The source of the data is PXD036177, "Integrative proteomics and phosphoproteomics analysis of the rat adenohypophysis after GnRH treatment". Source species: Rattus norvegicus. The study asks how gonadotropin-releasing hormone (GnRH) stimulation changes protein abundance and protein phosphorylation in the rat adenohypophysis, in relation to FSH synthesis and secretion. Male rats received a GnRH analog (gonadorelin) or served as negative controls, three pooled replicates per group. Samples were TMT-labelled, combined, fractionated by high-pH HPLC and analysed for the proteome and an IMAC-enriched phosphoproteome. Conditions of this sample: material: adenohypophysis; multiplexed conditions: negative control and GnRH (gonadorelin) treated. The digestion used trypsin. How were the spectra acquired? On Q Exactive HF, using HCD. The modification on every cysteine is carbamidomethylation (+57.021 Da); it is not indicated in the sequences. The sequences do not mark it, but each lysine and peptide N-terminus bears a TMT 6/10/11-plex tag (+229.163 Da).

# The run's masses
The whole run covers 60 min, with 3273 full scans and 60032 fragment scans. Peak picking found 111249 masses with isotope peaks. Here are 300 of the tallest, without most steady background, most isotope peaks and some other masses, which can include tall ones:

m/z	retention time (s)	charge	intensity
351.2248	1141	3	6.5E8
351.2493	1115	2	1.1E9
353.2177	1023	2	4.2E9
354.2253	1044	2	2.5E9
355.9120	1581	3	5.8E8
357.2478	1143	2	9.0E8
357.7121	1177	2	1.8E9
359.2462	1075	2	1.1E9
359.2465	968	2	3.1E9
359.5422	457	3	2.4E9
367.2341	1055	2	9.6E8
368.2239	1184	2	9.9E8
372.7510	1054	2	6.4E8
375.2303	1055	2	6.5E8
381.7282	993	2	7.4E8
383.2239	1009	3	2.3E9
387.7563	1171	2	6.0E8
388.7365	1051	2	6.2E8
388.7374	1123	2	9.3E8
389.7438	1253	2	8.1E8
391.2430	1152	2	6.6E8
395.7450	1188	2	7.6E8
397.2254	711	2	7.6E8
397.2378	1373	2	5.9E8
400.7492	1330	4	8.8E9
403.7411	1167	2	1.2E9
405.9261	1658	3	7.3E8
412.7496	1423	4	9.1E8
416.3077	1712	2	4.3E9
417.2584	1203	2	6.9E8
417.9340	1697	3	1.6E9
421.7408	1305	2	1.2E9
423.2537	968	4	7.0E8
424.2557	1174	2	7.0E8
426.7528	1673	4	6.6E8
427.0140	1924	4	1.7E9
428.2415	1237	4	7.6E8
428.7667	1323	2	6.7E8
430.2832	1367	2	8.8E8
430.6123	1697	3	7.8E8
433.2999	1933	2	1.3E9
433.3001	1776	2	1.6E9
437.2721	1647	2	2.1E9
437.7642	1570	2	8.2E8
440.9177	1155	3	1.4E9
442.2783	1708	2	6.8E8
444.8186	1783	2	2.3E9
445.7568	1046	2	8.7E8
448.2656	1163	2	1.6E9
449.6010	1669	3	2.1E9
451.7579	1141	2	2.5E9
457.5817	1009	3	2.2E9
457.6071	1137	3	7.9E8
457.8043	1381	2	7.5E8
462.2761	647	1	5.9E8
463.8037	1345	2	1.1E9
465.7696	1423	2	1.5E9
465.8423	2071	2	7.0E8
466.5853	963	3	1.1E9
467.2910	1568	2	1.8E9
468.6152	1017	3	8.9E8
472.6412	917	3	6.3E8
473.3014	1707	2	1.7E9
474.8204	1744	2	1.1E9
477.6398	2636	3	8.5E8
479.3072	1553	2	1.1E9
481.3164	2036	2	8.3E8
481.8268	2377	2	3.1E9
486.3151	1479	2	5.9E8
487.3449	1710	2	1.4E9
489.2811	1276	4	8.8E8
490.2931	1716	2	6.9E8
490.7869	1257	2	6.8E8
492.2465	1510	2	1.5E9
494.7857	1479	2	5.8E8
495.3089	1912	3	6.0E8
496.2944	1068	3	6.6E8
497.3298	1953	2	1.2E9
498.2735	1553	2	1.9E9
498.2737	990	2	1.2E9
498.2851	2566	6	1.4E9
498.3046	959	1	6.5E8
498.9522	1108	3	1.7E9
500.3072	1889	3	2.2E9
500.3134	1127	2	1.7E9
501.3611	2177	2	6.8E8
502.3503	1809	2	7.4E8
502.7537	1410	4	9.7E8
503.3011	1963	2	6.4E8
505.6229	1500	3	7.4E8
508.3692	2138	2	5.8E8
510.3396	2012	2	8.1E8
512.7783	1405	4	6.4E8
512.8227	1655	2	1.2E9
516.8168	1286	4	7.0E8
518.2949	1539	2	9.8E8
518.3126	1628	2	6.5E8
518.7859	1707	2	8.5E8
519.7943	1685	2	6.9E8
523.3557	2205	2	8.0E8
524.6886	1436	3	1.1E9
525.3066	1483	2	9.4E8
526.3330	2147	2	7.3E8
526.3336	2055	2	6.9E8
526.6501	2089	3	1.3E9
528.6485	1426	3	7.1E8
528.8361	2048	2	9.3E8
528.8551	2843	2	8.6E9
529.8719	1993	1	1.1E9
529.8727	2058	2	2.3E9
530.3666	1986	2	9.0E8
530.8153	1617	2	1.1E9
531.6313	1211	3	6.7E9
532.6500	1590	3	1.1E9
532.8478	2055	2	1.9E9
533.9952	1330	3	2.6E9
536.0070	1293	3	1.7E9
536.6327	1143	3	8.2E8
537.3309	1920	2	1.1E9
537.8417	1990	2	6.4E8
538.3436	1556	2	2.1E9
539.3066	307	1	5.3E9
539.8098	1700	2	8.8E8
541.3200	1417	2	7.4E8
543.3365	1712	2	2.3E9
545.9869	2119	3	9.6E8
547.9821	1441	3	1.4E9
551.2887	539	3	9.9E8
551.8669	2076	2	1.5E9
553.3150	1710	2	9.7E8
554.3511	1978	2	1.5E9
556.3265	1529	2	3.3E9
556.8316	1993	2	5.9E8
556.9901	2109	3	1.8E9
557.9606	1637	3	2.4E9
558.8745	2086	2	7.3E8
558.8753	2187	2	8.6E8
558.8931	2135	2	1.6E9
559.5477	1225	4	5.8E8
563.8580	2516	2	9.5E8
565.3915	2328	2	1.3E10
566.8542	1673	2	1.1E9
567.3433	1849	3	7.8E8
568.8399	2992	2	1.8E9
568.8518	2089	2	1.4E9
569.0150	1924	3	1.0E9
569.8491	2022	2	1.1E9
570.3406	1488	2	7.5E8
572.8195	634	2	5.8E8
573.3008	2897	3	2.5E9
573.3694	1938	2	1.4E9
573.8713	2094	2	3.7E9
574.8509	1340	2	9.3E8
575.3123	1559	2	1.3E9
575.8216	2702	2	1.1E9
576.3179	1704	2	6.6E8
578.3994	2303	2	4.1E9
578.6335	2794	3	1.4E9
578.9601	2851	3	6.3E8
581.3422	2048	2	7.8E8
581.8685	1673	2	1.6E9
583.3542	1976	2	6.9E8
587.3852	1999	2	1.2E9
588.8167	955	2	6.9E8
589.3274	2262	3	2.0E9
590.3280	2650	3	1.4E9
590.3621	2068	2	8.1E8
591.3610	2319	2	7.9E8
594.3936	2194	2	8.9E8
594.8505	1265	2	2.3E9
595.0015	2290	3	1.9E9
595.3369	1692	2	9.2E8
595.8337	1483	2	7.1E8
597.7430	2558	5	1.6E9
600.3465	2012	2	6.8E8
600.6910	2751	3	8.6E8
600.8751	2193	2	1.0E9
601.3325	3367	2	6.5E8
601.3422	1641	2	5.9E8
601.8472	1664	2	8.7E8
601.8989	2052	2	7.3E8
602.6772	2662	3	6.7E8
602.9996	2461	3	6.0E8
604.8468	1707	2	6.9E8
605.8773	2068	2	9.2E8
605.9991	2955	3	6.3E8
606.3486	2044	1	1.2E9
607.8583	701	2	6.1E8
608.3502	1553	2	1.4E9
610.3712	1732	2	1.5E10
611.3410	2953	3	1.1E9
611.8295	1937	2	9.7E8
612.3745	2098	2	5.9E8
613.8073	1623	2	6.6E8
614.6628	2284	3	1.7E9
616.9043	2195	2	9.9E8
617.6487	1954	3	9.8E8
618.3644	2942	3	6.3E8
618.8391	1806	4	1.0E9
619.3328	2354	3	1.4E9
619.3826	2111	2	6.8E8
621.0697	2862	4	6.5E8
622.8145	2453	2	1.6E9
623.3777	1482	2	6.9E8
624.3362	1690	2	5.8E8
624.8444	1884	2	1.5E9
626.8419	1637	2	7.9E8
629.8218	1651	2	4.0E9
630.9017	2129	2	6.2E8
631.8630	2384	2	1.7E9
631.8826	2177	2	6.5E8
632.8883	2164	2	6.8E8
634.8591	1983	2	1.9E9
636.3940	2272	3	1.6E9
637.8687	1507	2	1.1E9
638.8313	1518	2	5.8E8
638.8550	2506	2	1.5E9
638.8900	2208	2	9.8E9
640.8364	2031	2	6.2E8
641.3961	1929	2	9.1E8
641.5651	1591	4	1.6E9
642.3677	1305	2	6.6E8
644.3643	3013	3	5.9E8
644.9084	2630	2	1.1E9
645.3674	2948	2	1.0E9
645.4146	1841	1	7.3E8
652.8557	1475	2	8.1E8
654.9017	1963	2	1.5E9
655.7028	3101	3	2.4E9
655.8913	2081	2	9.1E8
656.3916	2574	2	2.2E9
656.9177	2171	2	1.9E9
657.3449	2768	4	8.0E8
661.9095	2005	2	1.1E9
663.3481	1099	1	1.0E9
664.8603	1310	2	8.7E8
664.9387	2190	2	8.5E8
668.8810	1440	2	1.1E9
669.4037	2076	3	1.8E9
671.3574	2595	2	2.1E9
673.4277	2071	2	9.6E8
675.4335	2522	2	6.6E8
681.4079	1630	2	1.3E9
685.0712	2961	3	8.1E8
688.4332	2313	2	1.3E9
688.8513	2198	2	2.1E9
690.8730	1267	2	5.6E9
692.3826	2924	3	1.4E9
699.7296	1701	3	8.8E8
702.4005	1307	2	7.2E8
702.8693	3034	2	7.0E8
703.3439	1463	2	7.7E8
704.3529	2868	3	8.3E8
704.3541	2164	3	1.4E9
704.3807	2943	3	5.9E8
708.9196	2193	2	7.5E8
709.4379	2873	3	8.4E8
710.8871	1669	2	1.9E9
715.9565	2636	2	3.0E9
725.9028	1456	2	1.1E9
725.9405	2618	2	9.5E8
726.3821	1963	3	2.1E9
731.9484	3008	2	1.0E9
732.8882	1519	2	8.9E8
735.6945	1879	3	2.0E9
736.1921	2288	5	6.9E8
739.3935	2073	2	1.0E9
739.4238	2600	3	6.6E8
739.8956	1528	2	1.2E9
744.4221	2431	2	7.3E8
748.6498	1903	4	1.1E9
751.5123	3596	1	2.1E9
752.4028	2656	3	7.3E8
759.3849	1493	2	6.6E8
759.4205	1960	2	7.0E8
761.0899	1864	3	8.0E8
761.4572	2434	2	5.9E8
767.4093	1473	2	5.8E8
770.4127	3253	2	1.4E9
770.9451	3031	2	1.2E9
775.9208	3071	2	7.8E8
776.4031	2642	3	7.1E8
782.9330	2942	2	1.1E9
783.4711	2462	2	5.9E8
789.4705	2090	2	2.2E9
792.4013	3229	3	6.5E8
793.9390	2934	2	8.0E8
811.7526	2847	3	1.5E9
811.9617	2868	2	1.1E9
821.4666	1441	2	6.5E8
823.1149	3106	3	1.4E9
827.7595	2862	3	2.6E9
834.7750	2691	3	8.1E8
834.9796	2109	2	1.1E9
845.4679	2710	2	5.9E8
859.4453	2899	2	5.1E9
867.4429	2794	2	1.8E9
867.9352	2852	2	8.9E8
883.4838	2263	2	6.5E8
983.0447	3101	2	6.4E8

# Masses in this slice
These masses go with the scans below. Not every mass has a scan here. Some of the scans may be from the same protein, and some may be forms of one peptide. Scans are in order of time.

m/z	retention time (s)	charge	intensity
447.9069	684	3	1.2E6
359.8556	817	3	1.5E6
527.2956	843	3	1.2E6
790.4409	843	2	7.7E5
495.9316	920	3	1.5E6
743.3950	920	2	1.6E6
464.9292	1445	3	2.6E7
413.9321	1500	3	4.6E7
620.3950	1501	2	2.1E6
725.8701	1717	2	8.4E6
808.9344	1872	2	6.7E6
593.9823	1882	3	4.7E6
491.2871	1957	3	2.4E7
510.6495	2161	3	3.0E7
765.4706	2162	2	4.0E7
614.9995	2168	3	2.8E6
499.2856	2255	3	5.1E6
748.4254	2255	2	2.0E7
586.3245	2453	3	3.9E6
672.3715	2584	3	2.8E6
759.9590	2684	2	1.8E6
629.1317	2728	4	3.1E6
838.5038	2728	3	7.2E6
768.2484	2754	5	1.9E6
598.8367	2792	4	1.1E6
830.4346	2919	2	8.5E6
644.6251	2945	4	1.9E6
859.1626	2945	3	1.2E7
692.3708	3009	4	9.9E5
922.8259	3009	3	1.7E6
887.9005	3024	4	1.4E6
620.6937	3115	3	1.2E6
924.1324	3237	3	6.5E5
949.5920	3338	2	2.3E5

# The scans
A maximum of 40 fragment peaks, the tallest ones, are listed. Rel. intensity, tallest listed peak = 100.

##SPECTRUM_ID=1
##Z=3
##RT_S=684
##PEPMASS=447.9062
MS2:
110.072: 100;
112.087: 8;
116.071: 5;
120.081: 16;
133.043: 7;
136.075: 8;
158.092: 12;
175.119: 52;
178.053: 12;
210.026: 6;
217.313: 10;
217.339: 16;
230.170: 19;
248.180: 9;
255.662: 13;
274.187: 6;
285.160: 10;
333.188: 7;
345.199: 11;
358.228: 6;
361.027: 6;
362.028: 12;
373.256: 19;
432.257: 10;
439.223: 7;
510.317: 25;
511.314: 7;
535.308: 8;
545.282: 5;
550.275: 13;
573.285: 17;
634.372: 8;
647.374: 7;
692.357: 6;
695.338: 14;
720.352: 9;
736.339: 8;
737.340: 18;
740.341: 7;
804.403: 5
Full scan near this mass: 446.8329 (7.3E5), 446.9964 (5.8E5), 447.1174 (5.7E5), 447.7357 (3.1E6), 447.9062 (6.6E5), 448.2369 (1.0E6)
Candidate: GFTCHHVVR
How sure: 99%
Interpreted peaks: imm H 110.072 | imm R-NH3 112.087 | imm F 120.081 | imm C(cam) 133.043 | y1-NH3+ 158.092 | y1+ 175.119 | intact tag 230.170 | y4++ 255.662 | y2+ 274.187 | y3+ 373.256 | y4+ 510.317 | b3+ 535.308 | y5+ 647.374 | b4+ 695.338

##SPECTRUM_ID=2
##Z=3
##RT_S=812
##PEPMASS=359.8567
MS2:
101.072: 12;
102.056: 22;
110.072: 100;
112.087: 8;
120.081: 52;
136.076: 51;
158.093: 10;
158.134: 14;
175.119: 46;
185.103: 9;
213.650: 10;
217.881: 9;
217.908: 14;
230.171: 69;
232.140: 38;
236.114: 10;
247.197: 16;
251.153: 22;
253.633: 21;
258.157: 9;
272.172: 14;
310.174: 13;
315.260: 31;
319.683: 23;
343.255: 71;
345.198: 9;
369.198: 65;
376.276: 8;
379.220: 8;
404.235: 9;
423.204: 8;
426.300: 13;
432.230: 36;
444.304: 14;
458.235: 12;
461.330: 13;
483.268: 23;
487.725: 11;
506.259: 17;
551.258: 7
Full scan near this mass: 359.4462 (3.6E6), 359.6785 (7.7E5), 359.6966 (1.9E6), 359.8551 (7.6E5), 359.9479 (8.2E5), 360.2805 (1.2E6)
Candidate: DSYGGPPR
How sure: 98%
Interpreted peaks: imm R-NH3 112.087 | imm Y 136.076 | y1-NH3+ 158.093 | y1+ 175.119 | intact tag 230.171 | y2+ 272.172 | b1+ 345.198 | a2+ 404.235 | b2+ 432.230 | y5+ 483.268

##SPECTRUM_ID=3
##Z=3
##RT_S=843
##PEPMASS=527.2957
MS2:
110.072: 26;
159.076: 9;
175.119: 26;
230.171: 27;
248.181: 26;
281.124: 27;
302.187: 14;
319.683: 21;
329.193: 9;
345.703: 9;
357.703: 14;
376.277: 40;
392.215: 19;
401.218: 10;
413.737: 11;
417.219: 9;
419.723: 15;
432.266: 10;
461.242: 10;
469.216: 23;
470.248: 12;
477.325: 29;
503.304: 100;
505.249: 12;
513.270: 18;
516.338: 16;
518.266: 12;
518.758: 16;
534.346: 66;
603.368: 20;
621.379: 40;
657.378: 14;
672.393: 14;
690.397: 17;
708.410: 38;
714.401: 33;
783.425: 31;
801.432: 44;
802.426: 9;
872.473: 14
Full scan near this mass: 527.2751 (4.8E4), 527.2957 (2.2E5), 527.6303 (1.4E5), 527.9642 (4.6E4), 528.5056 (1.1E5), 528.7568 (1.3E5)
Candidate: TTAPGGSASSGTK
How sure: 99%
Interpreted peaks: int. SA 159.076 | intact tag 230.171 | y4-H2O++ 302.187 | y5-H2O++ 345.703 | y1+ 376.277 | b2+ 432.266 | y2+ 477.325 | b3+ 503.304 | y3-H2O+ 516.338 | y3+ 534.346 | y4-H2O+ 603.368 | y4+ 621.379 | b5+ 657.378 | y5-H2O+ 690.397 | y5+ 708.410 | b6+ 714.401 | b7-H2O+ 783.425 | b7+ 801.432 | b8+ 872.473

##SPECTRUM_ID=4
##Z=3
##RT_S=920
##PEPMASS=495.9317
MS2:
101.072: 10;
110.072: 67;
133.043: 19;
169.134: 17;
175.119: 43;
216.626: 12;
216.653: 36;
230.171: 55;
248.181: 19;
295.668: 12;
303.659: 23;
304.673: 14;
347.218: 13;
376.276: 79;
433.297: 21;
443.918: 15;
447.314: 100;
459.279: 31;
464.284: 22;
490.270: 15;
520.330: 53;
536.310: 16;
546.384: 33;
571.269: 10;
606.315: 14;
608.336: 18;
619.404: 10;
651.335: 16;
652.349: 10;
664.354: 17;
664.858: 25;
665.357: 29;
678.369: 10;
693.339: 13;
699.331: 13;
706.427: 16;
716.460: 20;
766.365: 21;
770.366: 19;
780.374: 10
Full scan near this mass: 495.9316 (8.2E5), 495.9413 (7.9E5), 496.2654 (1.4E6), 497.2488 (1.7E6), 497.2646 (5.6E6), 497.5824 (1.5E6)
Candidate: TQM(ox)SSCVAK
How sure: 99%
Interpreted peaks: imm Q 101.072 | imm C(cam) 133.043 | intact tag 230.171 | y1+ 376.276 | y2+ 447.314 | b2+ 459.279 | y3+ 546.384 | b3+ 606.315 | b4+ 693.339 | b5+ 780.374

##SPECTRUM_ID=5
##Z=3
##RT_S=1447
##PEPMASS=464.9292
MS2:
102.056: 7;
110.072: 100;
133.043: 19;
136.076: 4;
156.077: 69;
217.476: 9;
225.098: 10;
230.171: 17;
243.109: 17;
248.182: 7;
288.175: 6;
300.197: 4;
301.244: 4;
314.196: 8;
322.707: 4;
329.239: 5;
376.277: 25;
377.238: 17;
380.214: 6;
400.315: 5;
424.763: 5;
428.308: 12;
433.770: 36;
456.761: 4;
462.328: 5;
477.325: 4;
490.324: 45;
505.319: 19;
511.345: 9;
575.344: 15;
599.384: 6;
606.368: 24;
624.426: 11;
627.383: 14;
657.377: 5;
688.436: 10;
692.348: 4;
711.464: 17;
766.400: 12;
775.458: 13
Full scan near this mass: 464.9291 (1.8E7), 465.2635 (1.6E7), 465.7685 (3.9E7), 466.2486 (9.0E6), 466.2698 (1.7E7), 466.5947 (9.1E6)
Candidate: FLHCTEK
How sure: 99%
Interpreted peaks: imm E 102.056 | imm H 110.072 | imm C(cam) 133.043 | intact tag 230.171 | b3++ 314.196 | y1+ 376.277 | b1+ 377.238 | a2+ 462.328 | b2+ 490.324 | y2+ 505.319 | a3+ 599.384 | y3+ 606.368 | b3+ 627.383 | y4+ 766.400

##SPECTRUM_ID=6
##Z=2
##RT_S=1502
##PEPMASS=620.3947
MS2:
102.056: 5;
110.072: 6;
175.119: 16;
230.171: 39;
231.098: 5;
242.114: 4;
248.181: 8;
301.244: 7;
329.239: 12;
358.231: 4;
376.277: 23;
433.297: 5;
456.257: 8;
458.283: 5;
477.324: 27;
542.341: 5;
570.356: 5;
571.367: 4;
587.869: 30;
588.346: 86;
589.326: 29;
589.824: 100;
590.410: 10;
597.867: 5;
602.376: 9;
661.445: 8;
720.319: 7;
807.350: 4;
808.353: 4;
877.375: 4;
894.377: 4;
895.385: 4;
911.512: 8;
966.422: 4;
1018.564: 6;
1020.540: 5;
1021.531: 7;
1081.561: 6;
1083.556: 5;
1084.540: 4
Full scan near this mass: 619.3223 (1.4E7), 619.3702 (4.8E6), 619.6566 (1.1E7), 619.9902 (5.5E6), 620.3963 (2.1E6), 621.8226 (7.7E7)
Candidate: VELVHGK
How sure: 90%
Interpreted peaks: imm E 102.056 | imm H 110.072 | intact tag 230.171 | a1+ 301.244 | b1+ 329.239 | y1+ 376.277 | y2+ 433.297 | b2+ 458.283 | y3+ 570.356 | b3+ 571.367
Looks chimeric with: QCSDSSATEALTK/3 at m/z 619.32, with y2+ 477.324 | y3+ 590.410 | y4+ 661.445 | b4+ 720.319 | b5+ 807.350

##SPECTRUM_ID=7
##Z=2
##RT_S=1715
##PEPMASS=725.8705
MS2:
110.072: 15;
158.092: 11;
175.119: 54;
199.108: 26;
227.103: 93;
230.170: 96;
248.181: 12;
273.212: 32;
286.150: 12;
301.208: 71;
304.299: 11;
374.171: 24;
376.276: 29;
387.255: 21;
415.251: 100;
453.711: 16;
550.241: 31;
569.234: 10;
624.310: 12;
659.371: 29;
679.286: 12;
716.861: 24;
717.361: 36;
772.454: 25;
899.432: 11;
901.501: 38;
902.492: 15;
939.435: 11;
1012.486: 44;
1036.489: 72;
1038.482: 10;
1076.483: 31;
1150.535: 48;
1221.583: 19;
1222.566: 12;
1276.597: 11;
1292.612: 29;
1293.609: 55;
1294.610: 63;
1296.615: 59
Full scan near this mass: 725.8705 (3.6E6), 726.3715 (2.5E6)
Candidate: ANPFIECSGAR
How sure: 99%
Interpreted peaks: y1-NH3+ 158.092 | y1+ 175.119 | intact tag 230.170 | a1+ 273.212 | y3-NH3+ 286.150 | b1+ 301.208 | a2+ 387.255 | b2+ 415.251 | y5+ 550.241 | b4+ 659.371 | y6+ 679.286 | precursor-H2O++ 716.861 | precursor-NH3++ 717.361 | b5+ 772.454 | b6+ 901.501 | y8+ 939.435 | y9+ 1036.489 | y10+ 1150.535

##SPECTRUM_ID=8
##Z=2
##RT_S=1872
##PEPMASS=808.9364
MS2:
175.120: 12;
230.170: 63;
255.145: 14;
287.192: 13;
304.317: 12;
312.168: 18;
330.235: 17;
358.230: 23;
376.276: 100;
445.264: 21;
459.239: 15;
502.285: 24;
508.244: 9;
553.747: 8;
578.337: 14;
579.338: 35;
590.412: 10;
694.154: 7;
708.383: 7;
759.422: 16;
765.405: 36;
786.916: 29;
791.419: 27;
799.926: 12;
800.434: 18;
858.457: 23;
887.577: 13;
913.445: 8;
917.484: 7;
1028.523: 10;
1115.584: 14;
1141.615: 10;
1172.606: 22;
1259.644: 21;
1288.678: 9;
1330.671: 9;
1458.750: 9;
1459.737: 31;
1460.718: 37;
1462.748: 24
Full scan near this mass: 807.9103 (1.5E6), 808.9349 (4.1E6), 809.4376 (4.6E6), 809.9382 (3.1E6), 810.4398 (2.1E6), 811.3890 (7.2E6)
Candidate: GASGPTGTP(ox)GLFGPR
How sure: 75%
Interpreted peaks: y1+ 175.120 | intact tag 230.170 | y2-NH3+ 255.145 | b1+ 287.192 | y3-NH3+ 312.168 | a2+ 330.235 | b2+ 358.230 | b3+ 445.264 | y9++ 459.239 | b4+ 502.285 | y7+ 759.422 | precursor-H2O++ 799.926 | precursor-NH3++ 800.434 | b8+ 858.457 | y9+ 917.484 | b10+ 1028.523 | y11+ 1115.584 | b11+ 1141.615 | y12+ 1172.606 | y13+ 1259.644 | b12+ 1288.678 | y14+ 1330.671

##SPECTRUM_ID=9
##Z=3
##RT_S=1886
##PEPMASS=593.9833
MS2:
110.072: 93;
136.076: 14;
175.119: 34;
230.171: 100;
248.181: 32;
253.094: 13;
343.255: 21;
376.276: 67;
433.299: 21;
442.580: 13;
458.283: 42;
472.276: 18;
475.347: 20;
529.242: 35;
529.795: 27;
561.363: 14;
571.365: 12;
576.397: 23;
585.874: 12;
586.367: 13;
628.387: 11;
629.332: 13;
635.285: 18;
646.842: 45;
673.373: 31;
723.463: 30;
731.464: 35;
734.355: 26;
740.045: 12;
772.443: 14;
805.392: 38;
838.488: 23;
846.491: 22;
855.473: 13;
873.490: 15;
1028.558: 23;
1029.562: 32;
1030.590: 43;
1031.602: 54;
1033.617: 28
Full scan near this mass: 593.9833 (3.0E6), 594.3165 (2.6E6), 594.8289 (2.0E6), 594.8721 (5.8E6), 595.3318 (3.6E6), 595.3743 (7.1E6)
Candidate: NCMVAHDFTVK
How sure: 99%
Interpreted peaks: imm H 110.072 | intact tag 230.171 | y1+ 376.276 | y2+ 475.347 | b7++ 529.242 | y3+ 576.397 | b3+ 635.285 | y4+ 723.463 | b4+ 734.355 | b5+ 805.392 | y5+ 838.488 | y7-NH3+ 1029.562

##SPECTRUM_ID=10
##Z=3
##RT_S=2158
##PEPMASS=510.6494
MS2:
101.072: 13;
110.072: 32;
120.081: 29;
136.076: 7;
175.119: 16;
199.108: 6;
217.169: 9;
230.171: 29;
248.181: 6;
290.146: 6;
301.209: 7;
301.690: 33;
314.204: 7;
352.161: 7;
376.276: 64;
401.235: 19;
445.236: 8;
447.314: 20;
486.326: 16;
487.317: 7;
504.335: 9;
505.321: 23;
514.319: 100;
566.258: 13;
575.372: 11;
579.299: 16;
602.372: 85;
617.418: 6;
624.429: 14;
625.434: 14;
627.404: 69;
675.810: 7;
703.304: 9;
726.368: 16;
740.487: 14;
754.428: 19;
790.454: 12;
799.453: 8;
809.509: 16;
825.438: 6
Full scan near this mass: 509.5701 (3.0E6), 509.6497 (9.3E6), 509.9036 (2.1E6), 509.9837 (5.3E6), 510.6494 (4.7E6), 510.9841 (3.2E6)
Candidate: GNIIISTPEK
How sure: 99%
Interpreted peaks: int. TP 199.108 | intact tag 230.171 | y3++ 301.690 | y1+ 376.276 | b2+ 401.235 | a3+ 486.326 | y2+ 505.321 | b3+ 514.319 | y3+ 602.372 | b4+ 627.404 | b5+ 740.487 | y5+ 790.454 | b6-H2O+ 809.509
Looks chimeric with: DYAFVHFEDR/3 at m/z 509.92, with y1+ 175.119 | y2+ 290.146 | y4+ 566.258 | b3+ 579.299 | b4+ 726.368 | b5+ 825.438

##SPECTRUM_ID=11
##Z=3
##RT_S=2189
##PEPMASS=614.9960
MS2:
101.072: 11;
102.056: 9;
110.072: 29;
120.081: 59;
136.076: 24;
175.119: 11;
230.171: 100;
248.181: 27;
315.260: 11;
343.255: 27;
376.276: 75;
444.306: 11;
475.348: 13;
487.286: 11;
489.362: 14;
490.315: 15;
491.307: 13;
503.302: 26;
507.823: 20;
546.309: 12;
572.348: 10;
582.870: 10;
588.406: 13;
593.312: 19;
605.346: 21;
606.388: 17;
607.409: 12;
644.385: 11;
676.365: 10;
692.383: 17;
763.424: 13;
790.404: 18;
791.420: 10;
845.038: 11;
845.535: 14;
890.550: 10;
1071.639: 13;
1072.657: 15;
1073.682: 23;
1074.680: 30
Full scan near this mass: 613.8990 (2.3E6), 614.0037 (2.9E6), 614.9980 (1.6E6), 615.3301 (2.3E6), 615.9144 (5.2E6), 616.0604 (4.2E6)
Candidate: AGFGNNFTTVDNK
How sure: 90%
Interpreted peaks: imm F 120.081 | intact tag 230.171 | y1+ 376.276 | b3-H2O+ 487.286 | y2+ 490.315 | y3+ 605.346 | b5+ 676.365 | b6+ 790.404

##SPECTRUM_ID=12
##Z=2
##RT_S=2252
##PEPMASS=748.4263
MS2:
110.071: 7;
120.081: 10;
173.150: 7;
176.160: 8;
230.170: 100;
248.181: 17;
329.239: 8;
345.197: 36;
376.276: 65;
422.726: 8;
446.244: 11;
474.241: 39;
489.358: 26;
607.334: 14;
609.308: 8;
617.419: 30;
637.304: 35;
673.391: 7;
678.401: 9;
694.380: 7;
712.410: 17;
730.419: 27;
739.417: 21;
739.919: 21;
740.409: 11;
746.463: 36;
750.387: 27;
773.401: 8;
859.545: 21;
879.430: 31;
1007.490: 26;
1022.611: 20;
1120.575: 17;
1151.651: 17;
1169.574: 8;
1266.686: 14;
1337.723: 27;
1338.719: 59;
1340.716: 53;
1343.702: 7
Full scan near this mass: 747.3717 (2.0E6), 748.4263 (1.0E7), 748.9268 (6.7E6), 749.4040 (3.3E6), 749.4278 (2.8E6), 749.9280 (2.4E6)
Candidate: DEYIEQLK
How sure: 99%
Interpreted peaks: intact tag 230.170 | b1+ 345.197 | y1+ 376.276 | a2+ 446.244 | b2+ 474.241 | y2+ 489.358 | a3+ 609.308 | y3+ 617.419 | b3+ 637.304 | precursor-H2O++ 739.417 | precursor-H2O++ isotope 739.919 | y4+ 746.463 | b4+ 750.387 | y5+ 859.545 | b5+ 879.430 | b6+ 1007.490 | y6+ 1022.611 | b7+ 1120.575 | y7+ 1151.651

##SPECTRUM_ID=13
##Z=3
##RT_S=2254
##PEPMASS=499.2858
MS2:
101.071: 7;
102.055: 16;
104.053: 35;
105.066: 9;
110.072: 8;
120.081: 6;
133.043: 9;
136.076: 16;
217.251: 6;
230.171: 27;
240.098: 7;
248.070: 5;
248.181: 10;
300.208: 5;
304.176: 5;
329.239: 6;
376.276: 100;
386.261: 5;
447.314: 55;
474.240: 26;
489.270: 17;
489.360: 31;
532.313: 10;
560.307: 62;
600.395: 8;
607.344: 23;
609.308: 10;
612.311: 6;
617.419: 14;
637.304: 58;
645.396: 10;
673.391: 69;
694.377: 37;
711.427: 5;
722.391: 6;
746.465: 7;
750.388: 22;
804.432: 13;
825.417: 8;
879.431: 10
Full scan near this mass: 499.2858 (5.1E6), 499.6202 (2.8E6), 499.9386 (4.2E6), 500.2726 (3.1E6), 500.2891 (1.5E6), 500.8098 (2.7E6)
The same neutral mass as scan 12, at another charge and at about the same time. Shared peaks include that scan's b2+, b3+, b4+, b5+, y1+, y2+, y3+ and y4+.
Candidate: DEYIEQLK
How sure: 99%
Interpreted peaks: imm Q 101.071 | imm E 102.055 | imm Y 136.076 | intact tag 230.171 | y1+ 376.276 | b2+ 474.240 | y2+ 489.360 | y3-NH3+ 600.395 | a3+ 609.308 | y3+ 617.419 | b3+ 637.304 | a4+ 722.391 | y4+ 746.465 | b4+ 750.388 | b5+ 879.431
Looks chimeric with: VCALMSCAK/3 at m/z 499.94, with y2+ 447.314 | b2+ 489.270 | b3+ 560.307 | y3+ 607.344 | b4+ 673.391 | y4+ 694.377 | b5+ 804.432 | y5+ 825.417

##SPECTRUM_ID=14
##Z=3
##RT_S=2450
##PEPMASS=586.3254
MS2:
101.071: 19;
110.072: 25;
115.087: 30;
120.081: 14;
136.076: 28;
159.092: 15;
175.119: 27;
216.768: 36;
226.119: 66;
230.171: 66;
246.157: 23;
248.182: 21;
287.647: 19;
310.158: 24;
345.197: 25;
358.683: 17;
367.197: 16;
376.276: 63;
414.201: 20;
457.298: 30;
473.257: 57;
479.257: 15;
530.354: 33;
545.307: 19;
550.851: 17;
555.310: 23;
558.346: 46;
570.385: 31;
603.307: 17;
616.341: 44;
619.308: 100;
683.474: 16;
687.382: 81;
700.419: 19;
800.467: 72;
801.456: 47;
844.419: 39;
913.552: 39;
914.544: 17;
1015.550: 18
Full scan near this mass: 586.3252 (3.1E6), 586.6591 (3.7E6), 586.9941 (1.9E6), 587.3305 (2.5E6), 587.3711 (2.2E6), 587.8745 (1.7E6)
Candidate: M(ox)QNPQILAALQER
How sure: 99%
Interpreted peaks: imm Q 101.071 | y1+ 175.119 | intact tag 230.171 | y4+ 545.307 | b3-CH4SO+ 555.310 | y5+ 616.341 | b3+ 619.308 | y6+ 687.382 | y7+ 800.467 | b5+ 844.419 | y8+ 913.552

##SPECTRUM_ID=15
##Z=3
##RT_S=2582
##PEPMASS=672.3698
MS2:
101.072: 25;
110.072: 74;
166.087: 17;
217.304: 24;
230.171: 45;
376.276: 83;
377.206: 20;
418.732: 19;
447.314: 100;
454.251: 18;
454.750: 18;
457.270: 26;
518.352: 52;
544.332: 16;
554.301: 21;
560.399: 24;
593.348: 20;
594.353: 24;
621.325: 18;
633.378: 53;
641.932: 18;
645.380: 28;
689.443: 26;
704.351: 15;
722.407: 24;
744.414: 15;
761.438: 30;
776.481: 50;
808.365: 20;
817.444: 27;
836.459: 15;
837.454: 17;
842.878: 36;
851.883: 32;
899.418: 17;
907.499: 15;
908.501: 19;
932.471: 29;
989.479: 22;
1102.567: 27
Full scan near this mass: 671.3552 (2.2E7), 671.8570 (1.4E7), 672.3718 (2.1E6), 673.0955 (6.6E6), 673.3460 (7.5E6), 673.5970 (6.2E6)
Candidate: VMDELN(deam)GLHSELAK
How sure: 98%
Interpreted peaks: imm H 110.072 | intact tag 230.171 | y1+ 376.276 | y2+ 447.314 | y6++ 457.270 | y3+ 560.399 | y4+ 689.443 | b4+ 704.351 | y5+ 776.481 | b5+ 817.444 | b6+ 932.471 | b7+ 989.479 | b8+ 1102.567

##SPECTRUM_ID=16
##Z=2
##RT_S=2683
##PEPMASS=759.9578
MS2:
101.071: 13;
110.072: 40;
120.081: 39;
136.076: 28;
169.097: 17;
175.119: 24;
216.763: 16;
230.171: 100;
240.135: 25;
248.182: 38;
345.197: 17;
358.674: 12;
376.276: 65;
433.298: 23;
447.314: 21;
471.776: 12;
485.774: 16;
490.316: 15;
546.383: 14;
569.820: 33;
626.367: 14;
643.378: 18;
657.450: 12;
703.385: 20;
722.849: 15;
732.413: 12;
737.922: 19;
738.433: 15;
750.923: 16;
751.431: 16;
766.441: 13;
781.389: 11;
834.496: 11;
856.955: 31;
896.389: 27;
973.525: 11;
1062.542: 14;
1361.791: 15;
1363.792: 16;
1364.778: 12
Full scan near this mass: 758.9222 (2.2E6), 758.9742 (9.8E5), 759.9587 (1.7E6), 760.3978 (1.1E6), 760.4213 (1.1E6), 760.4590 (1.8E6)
Candidate: GGWQTTILGK
How sure: 90%
Interpreted peaks: imm Q 101.071 | intact tag 230.171 | y1+ 376.276 | y2+ 433.298 | y3+ 546.383 | precursor-NH3++ 751.431 | b7+ 973.525

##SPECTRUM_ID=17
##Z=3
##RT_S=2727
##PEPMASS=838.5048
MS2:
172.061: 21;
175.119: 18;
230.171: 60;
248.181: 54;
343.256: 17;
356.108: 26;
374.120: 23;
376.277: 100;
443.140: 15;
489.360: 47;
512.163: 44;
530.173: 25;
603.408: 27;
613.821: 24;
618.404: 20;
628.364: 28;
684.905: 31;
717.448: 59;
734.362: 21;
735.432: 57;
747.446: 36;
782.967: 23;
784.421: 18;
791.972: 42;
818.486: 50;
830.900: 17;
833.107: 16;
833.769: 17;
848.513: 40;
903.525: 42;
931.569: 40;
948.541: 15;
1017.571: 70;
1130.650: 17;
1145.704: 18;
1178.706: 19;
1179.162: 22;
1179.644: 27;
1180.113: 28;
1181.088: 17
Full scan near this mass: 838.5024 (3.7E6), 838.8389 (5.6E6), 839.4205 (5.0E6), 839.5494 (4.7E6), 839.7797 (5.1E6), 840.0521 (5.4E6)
Candidate: NGKPAGQGSITILAEEIK
How sure: 99%
Interpreted peaks: intact tag 230.171 | y1+ 376.277 | y2+ 489.360 | y3+ 618.404 | b9++ 628.364 | b10++ 684.905 | b11++ 735.432 | y4+ 747.446 | b12-H2O++ 782.967 | b12++ 791.972 | y5+ 818.486 | b13++ 848.513 | y6+ 931.569 | y8+ 1145.704

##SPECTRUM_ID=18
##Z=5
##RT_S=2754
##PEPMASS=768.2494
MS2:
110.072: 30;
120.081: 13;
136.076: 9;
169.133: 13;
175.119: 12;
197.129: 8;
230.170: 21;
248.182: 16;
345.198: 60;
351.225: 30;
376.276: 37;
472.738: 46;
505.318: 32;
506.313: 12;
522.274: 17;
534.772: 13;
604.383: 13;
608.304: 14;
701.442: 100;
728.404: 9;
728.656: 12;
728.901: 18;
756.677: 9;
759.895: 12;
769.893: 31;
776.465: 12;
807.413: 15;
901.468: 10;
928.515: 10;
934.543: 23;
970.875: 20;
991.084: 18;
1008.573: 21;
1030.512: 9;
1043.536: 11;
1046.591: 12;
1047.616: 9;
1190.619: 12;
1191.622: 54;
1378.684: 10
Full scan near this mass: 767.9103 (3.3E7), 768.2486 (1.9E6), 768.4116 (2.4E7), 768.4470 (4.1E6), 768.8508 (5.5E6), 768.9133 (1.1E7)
Candidate: GYEEVHVPALKPKPFGSEEQLLPVEK
How sure: 90%
Interpreted peaks: imm H 110.072 | imm F 120.081 | imm Y 136.076 | int. VP-CO 169.133 | int. VP 197.129 | intact tag 230.170 | y4++ 351.225 | y1+ 376.276 | b6++ 472.738 | y2+ 505.318 | b7++ 522.274 | y3+ 604.383 | y4+ 701.442 | b5+ 807.413 | b20+++ 970.875 | b21+++ 1008.573 | b7+ 1043.536

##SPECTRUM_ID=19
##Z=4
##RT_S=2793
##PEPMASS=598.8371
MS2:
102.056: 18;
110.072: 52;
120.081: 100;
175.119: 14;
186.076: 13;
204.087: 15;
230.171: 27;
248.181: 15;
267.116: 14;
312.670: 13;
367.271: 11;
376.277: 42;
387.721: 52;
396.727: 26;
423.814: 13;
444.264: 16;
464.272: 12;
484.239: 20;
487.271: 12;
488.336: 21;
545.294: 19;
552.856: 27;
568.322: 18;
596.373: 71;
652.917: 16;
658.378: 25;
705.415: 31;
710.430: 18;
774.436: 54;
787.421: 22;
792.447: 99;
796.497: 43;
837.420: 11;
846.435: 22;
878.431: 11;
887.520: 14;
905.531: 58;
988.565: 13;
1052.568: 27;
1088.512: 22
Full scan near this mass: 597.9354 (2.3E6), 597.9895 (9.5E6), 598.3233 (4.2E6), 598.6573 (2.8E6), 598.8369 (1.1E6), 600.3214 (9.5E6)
Candidate: EWLEGEDLSEELKK
How sure: 99%
Interpreted peaks: imm E 102.056 | intact tag 230.171 | y2++ 367.271 | y1+ 376.277 | y3++ 423.814 | y4++ 488.336 | b2+ 545.294 | y5++ 552.856 | y6++ 596.373 | y7++ 652.917 | b3+ 658.378 | y8++ 710.430 | b4+ 787.421 | b7+ 1088.512

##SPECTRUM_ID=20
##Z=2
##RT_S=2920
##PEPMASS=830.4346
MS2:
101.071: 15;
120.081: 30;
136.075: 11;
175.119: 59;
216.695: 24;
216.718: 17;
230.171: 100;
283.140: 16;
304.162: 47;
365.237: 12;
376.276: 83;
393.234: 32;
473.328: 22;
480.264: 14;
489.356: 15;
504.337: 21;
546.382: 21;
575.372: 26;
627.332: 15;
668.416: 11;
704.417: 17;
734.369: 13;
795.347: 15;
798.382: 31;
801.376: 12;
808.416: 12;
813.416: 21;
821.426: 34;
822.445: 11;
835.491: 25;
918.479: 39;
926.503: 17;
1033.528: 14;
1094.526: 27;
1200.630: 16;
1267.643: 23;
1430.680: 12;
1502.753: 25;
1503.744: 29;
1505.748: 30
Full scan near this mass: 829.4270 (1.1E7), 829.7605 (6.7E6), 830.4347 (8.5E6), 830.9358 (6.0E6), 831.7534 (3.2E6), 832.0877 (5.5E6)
Candidate: YSFWLTTVEER
How sure: 99%
Interpreted peaks: imm F 120.081 | imm Y 136.075 | y1+ 175.119 | intact tag 230.171 | y2+ 304.162 | a1+ 365.237 | b1+ 393.234 | b2+ 480.264 | b3+ 627.332 | y6+ 734.369 | b4+ 813.416 | precursor-H2O++ 821.426 | b5+ 926.503 | y8+ 1033.528 | y10+ 1267.643

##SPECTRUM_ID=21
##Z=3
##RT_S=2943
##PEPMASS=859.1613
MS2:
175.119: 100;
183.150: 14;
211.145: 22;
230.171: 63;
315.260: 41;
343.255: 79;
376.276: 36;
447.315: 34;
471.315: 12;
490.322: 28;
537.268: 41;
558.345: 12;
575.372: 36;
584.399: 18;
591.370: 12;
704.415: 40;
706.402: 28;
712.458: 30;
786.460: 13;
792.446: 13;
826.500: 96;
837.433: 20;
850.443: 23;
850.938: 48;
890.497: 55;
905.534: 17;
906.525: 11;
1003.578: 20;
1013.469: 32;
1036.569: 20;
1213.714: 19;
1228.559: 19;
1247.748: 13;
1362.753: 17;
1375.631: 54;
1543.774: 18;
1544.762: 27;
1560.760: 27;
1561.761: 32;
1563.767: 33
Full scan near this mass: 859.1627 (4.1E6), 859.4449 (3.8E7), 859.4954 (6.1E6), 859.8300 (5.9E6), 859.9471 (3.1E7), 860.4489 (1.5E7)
Candidate: QLLQNPPAGVDPIIWEQAK
How sure: 99%
Interpreted peaks: intact tag 230.171 | y1+ 376.276 | y2+ 447.315 | b2+ 471.315 | int. PPAGVD 537.268 | y3-NH3+ 558.345 | y3+ 575.372 | b3+ 584.399 | y4+ 704.415 | b4+ 712.458 | b5+ 826.500 | y5+ 890.497 | b6-H2O+ 905.534 | b6-NH3+ 906.525 | y6+ 1003.578 | y8+ 1213.714 | b11+ 1362.753
Looks chimeric with: IFTNSLMFGTSDR/2 at m/z 859.44, with y1+ 175.119 | b2+ 490.322 | b3+ 591.370 | b5+ 792.446 | y9+ 1013.469 | b7+ 1036.569 | y11+ 1228.559 | y12+ 1375.631 | b12+ 1543.774

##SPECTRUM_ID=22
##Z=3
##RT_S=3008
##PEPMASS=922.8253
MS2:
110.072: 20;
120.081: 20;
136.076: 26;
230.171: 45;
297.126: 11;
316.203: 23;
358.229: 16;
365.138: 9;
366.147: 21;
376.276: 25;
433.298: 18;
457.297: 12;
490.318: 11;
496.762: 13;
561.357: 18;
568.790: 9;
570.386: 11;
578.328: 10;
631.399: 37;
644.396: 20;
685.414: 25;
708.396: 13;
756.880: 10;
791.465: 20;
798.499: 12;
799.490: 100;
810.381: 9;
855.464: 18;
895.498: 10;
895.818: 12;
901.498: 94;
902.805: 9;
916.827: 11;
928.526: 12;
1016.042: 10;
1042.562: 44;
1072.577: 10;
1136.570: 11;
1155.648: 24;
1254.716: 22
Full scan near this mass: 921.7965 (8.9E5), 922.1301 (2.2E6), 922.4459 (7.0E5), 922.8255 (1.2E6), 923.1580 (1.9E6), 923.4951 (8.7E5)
Candidate: QVLDLEDLVFTQGSHFM(ox)ANK
How sure: 99%
Interpreted peaks: imm H 110.072 | imm F 120.081 | intact tag 230.171 | b1+ 358.229 | int. FM(ox)A 366.147 | y1+ 376.276 | b2+ 457.297 | y2+ 490.318 | y6++ 496.762 | y3+ 561.357 | y8++ 568.790 | b3+ 570.386 | y4-CH4SO+ 644.396 | b4+ 685.414 | y4+ 708.396 | y11++ 756.880 | y5-CH4SO+ 791.465 | b5+ 798.499 | y5+ 855.464 | precursor-H2O+++ 916.827 | y6-CH4SO+ 928.526 | b7+ 1042.562 | y8-CH4SO+ 1072.577 | y8+ 1136.570 | b8+ 1155.648 | b9+ 1254.716

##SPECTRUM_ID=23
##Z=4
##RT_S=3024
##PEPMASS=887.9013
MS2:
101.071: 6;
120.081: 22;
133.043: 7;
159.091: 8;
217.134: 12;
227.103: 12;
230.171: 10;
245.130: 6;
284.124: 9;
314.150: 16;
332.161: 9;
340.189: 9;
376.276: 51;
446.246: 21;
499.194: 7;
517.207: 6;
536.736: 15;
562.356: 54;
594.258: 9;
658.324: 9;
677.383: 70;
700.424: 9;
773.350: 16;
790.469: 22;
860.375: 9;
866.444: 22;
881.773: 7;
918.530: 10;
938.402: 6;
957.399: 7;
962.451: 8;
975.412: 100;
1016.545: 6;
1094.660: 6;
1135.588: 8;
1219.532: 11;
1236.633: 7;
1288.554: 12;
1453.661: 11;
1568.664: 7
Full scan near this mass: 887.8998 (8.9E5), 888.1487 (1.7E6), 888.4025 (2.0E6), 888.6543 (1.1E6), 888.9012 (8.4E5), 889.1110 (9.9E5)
Candidate: SEPDDSDPFSFDGPEIMGCTGCQIDWK
How sure: 99%
Interpreted peaks: imm Q 101.071 | imm F 120.081 | imm C(cam) 133.043 | imm W 159.091 | int. PF-CO 217.134 | int. EP 227.103 | intact tag 230.171 | int. PF 245.130 | int. GPE 284.124 | int. PFS-H2O 314.150 | int. PFS 332.161 | int. PEI 340.189 | y1+ 376.276 | b2+ 446.246 | int. CQID 517.207 | y2+ 562.356 | int. PFSFD 594.258 | b4+ 658.324 | y3+ 677.383 | b5+ 773.350 | y4+ 790.469 | b6+ 860.375 | y5+ 918.530 | b7-H2O+ 957.399 | y14++ 962.451 | b7+ 975.412 | y7+ 1135.588 | b9+ 1219.532 | y8+ 1236.633 | b10-H2O+ 1288.554 | y10+ 1453.661 | b12+ 1568.664

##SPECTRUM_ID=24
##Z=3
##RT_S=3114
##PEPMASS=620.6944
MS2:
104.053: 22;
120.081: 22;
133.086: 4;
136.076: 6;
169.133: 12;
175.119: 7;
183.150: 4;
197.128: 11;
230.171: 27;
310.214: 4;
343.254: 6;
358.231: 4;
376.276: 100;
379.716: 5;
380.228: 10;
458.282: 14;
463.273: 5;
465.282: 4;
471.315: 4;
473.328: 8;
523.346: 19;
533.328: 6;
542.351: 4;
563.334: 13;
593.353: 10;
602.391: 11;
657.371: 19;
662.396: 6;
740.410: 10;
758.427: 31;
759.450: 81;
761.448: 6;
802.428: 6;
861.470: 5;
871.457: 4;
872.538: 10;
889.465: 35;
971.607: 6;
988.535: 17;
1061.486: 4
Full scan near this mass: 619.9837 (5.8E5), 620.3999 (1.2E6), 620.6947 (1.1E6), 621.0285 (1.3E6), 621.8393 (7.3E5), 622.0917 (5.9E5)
Candidate: QLADTMVLPVIQFR
How sure: 99%
Interpreted peaks: imm M 104.053 | imm F 120.081 | int. PV-CO 169.133 | y1+ 175.119 | int. PV 197.128 | intact tag 230.171 | int. VLP 310.214 | b1+ 358.231 | y6++ 380.228 | b2+ 471.315 | b3+ 542.351 | y4+ 563.334 | y10-H2O++ 593.353 | b4+ 657.371 | y5+ 662.396 | b5-H2O+ 740.410 | b5+ 758.427 | y6+ 759.450 | a6+ 861.470 | b6-H2O+ 871.457 | y7+ 872.538 | b6+ 889.465 | y8+ 971.607 | b7+ 988.535

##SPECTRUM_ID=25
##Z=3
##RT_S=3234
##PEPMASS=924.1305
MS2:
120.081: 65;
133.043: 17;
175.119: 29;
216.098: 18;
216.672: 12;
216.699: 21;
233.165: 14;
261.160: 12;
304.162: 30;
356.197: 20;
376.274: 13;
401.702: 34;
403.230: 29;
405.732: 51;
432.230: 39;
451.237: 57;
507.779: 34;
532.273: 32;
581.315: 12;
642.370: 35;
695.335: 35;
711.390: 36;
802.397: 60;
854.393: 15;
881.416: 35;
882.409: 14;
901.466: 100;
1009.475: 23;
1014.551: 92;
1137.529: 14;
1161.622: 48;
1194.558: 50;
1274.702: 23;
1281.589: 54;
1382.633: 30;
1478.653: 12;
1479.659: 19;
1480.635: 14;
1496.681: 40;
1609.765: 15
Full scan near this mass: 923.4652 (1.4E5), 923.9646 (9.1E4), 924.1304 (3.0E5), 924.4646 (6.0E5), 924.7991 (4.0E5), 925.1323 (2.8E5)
Candidate: SDPLCVLFLNTSGQQWYEVER
How sure: 99%
Interpreted peaks: imm F 120.081 | imm C(cam) 133.043 | y1+ 175.119 | int. NT 216.098 | int. LF-CO 233.165 | int. LF 261.160 | y2+ 304.162 | y3+ 403.230 | b2+ 432.230 | y4+ 532.273 | b4+ 642.370 | y5+ 695.335 | b5+ 802.397 | y6+ 881.416 | b6+ 901.466 | y7+ 1009.475 | b7+ 1014.551 | y8+ 1137.529 | b8+ 1161.622 | y9+ 1194.558 | b9+ 1274.702 | y10+ 1281.589 | y11+ 1382.633 | y12-NH3+ 1479.659 | y12+ 1496.681 | y13+ 1609.765

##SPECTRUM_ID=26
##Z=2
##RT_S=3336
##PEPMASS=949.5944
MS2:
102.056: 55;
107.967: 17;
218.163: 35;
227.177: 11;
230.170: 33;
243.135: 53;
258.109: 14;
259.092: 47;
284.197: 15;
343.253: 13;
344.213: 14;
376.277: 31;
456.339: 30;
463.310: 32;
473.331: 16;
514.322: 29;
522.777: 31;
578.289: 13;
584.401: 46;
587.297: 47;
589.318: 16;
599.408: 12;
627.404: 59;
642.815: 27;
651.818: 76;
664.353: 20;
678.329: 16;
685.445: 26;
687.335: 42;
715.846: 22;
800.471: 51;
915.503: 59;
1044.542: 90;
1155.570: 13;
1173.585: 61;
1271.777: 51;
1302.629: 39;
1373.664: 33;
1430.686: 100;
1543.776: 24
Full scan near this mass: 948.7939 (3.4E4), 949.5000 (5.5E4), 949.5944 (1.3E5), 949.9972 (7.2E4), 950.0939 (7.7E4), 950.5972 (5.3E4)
Candidate: NLGIPILTVLGDSK
How sure: 90%
Interpreted peaks: intact tag 230.170 | b1+ 344.213 | y1+ 376.277 | y2+ 463.310 | b3+ 514.322 | a4+ 599.408 | b4+ 627.404 | y10+ 1271.777

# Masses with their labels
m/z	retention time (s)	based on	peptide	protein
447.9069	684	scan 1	GFTCHHVVR	Insr
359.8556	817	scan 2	DSYGGPPR	Rbmxl1 (or a close relative)
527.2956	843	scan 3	TTAPGGSASSGTK	Ckap5
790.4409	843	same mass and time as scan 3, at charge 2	TTAPGGSASSGTK	Ckap5
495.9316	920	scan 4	TQM(ox)SSCVAK	Ckap5
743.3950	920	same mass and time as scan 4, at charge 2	TQM(ox)SSCVAK	Ckap5
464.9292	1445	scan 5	FLHCTEK	Snrnp200
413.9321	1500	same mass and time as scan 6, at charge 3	VELVHGK	Ckap5
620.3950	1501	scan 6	VELVHGK	Ckap5
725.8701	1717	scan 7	ANPFIECSGAR	Col4a6
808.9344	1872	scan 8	GASGPTGTP(ox)GLFGPR (uncertain)	Col4a6, if the peptide is right
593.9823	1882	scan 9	NCMVAHDFTVK	Insr
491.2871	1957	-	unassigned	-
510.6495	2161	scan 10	GNIIISTPEK	Snrnp200
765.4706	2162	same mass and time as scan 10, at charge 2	GNIIISTPEK	Snrnp200
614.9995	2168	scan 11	AGFGNNFTTVDNK	Unc80
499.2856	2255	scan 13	DEYIEQLK	Ckap5
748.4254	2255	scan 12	DEYIEQLK	Ckap5
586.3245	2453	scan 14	M(ox)QNPQILAALQER	Nap1l1
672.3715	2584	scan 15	VMDELN(deam)GLHSELAK	Appl2
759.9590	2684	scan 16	GGWQTTILGK	Unc80
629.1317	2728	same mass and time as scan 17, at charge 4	NGKPAGQGSITILAEEIK	Cpne3
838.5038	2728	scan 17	NGKPAGQGSITILAEEIK	Cpne3
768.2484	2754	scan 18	GYEEVHVPALKPKPFGSEEQLLPVEK	Snrnp200
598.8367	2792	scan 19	EWLEGEDLSEELKK	Ckap5
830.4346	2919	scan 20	YSFWLTTVEER	Col4a6
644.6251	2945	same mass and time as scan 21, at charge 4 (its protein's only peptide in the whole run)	QLLQNPPAGVDPIIWEQAK	Nup54 (rests on one peptide)
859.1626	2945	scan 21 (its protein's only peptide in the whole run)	QLLQNPPAGVDPIIWEQAK	Nup54 (rests on one peptide)
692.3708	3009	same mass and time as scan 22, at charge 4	QVLDLEDLVFTQGSHFM(ox)ANK	Snrnp200
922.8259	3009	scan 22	QVLDLEDLVFTQGSHFM(ox)ANK	Snrnp200
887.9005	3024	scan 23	SEPDDSDPFSFDGPEIMGCTGCQIDWK	Nap1l1
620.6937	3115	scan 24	QLADTMVLPVIQFR	Appl2
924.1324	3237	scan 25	SDPLCVLFLNTSGQQWYEVER	Cpne3
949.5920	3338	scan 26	NLGIPILTVLGDSK	Ckap5

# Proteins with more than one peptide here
- Scans 1 and 9: 2 peptides of Insulin receptor (Insr, P15127). These scans cover residues 1081-1089 and 1165-1175 of its 1383 residues.
- Scans 3, 4, 6, 12, 13, 19 and 26: 6 peptides of Cytoskeleton-associated protein 5 (Ckap5, A0A8I6ALB1). These scans cover residues 497-503, 560-572, 941-954, 976-989 and 1190-1206 of its 2040 residues.
- Scans 5, 10, 18 and 22: 4 peptides of U5 small nuclear ribonucleoprotein 200 kDa helicase (Snrnp200, F1LNJ2). These scans cover residues 407-426, 441-466, 1425-1434 and 1592-1598 of its 2139 residues.
- Scans 7 and 20: 2 peptides of Collagen type IV alpha 6 chain (Col4a6, A0ABK0M462). These scans cover residues 1629-1639 and 1649-1659 of its 1728 residues. Scan 8 may belong here too.
- Scans 11 and 16: 2 peptides of Unc-80 homolog, NALCN channel complex subunit (Unc80, D3ZXX3). These scans cover residues 511-520 and 887-899 of its 3332 residues.
- Scans 14 and 23: 2 peptides of Nucleosome assembly protein 1-like 1 (Nap1l1, Q9Z2G8). These scans cover residues 43-55 and 236-262 of its 390 residues.
- Scans 15 and 24: 2 peptides of DCC-interacting protein 13-beta (Appl2, B4F779). These scans cover residues 92-119 of its 662 residues.
- Scans 17 and 25: 2 peptides of Copine 3 (Cpne3, D3ZLA3). These scans cover residues 122-142 and 214-231 of its 628 residues.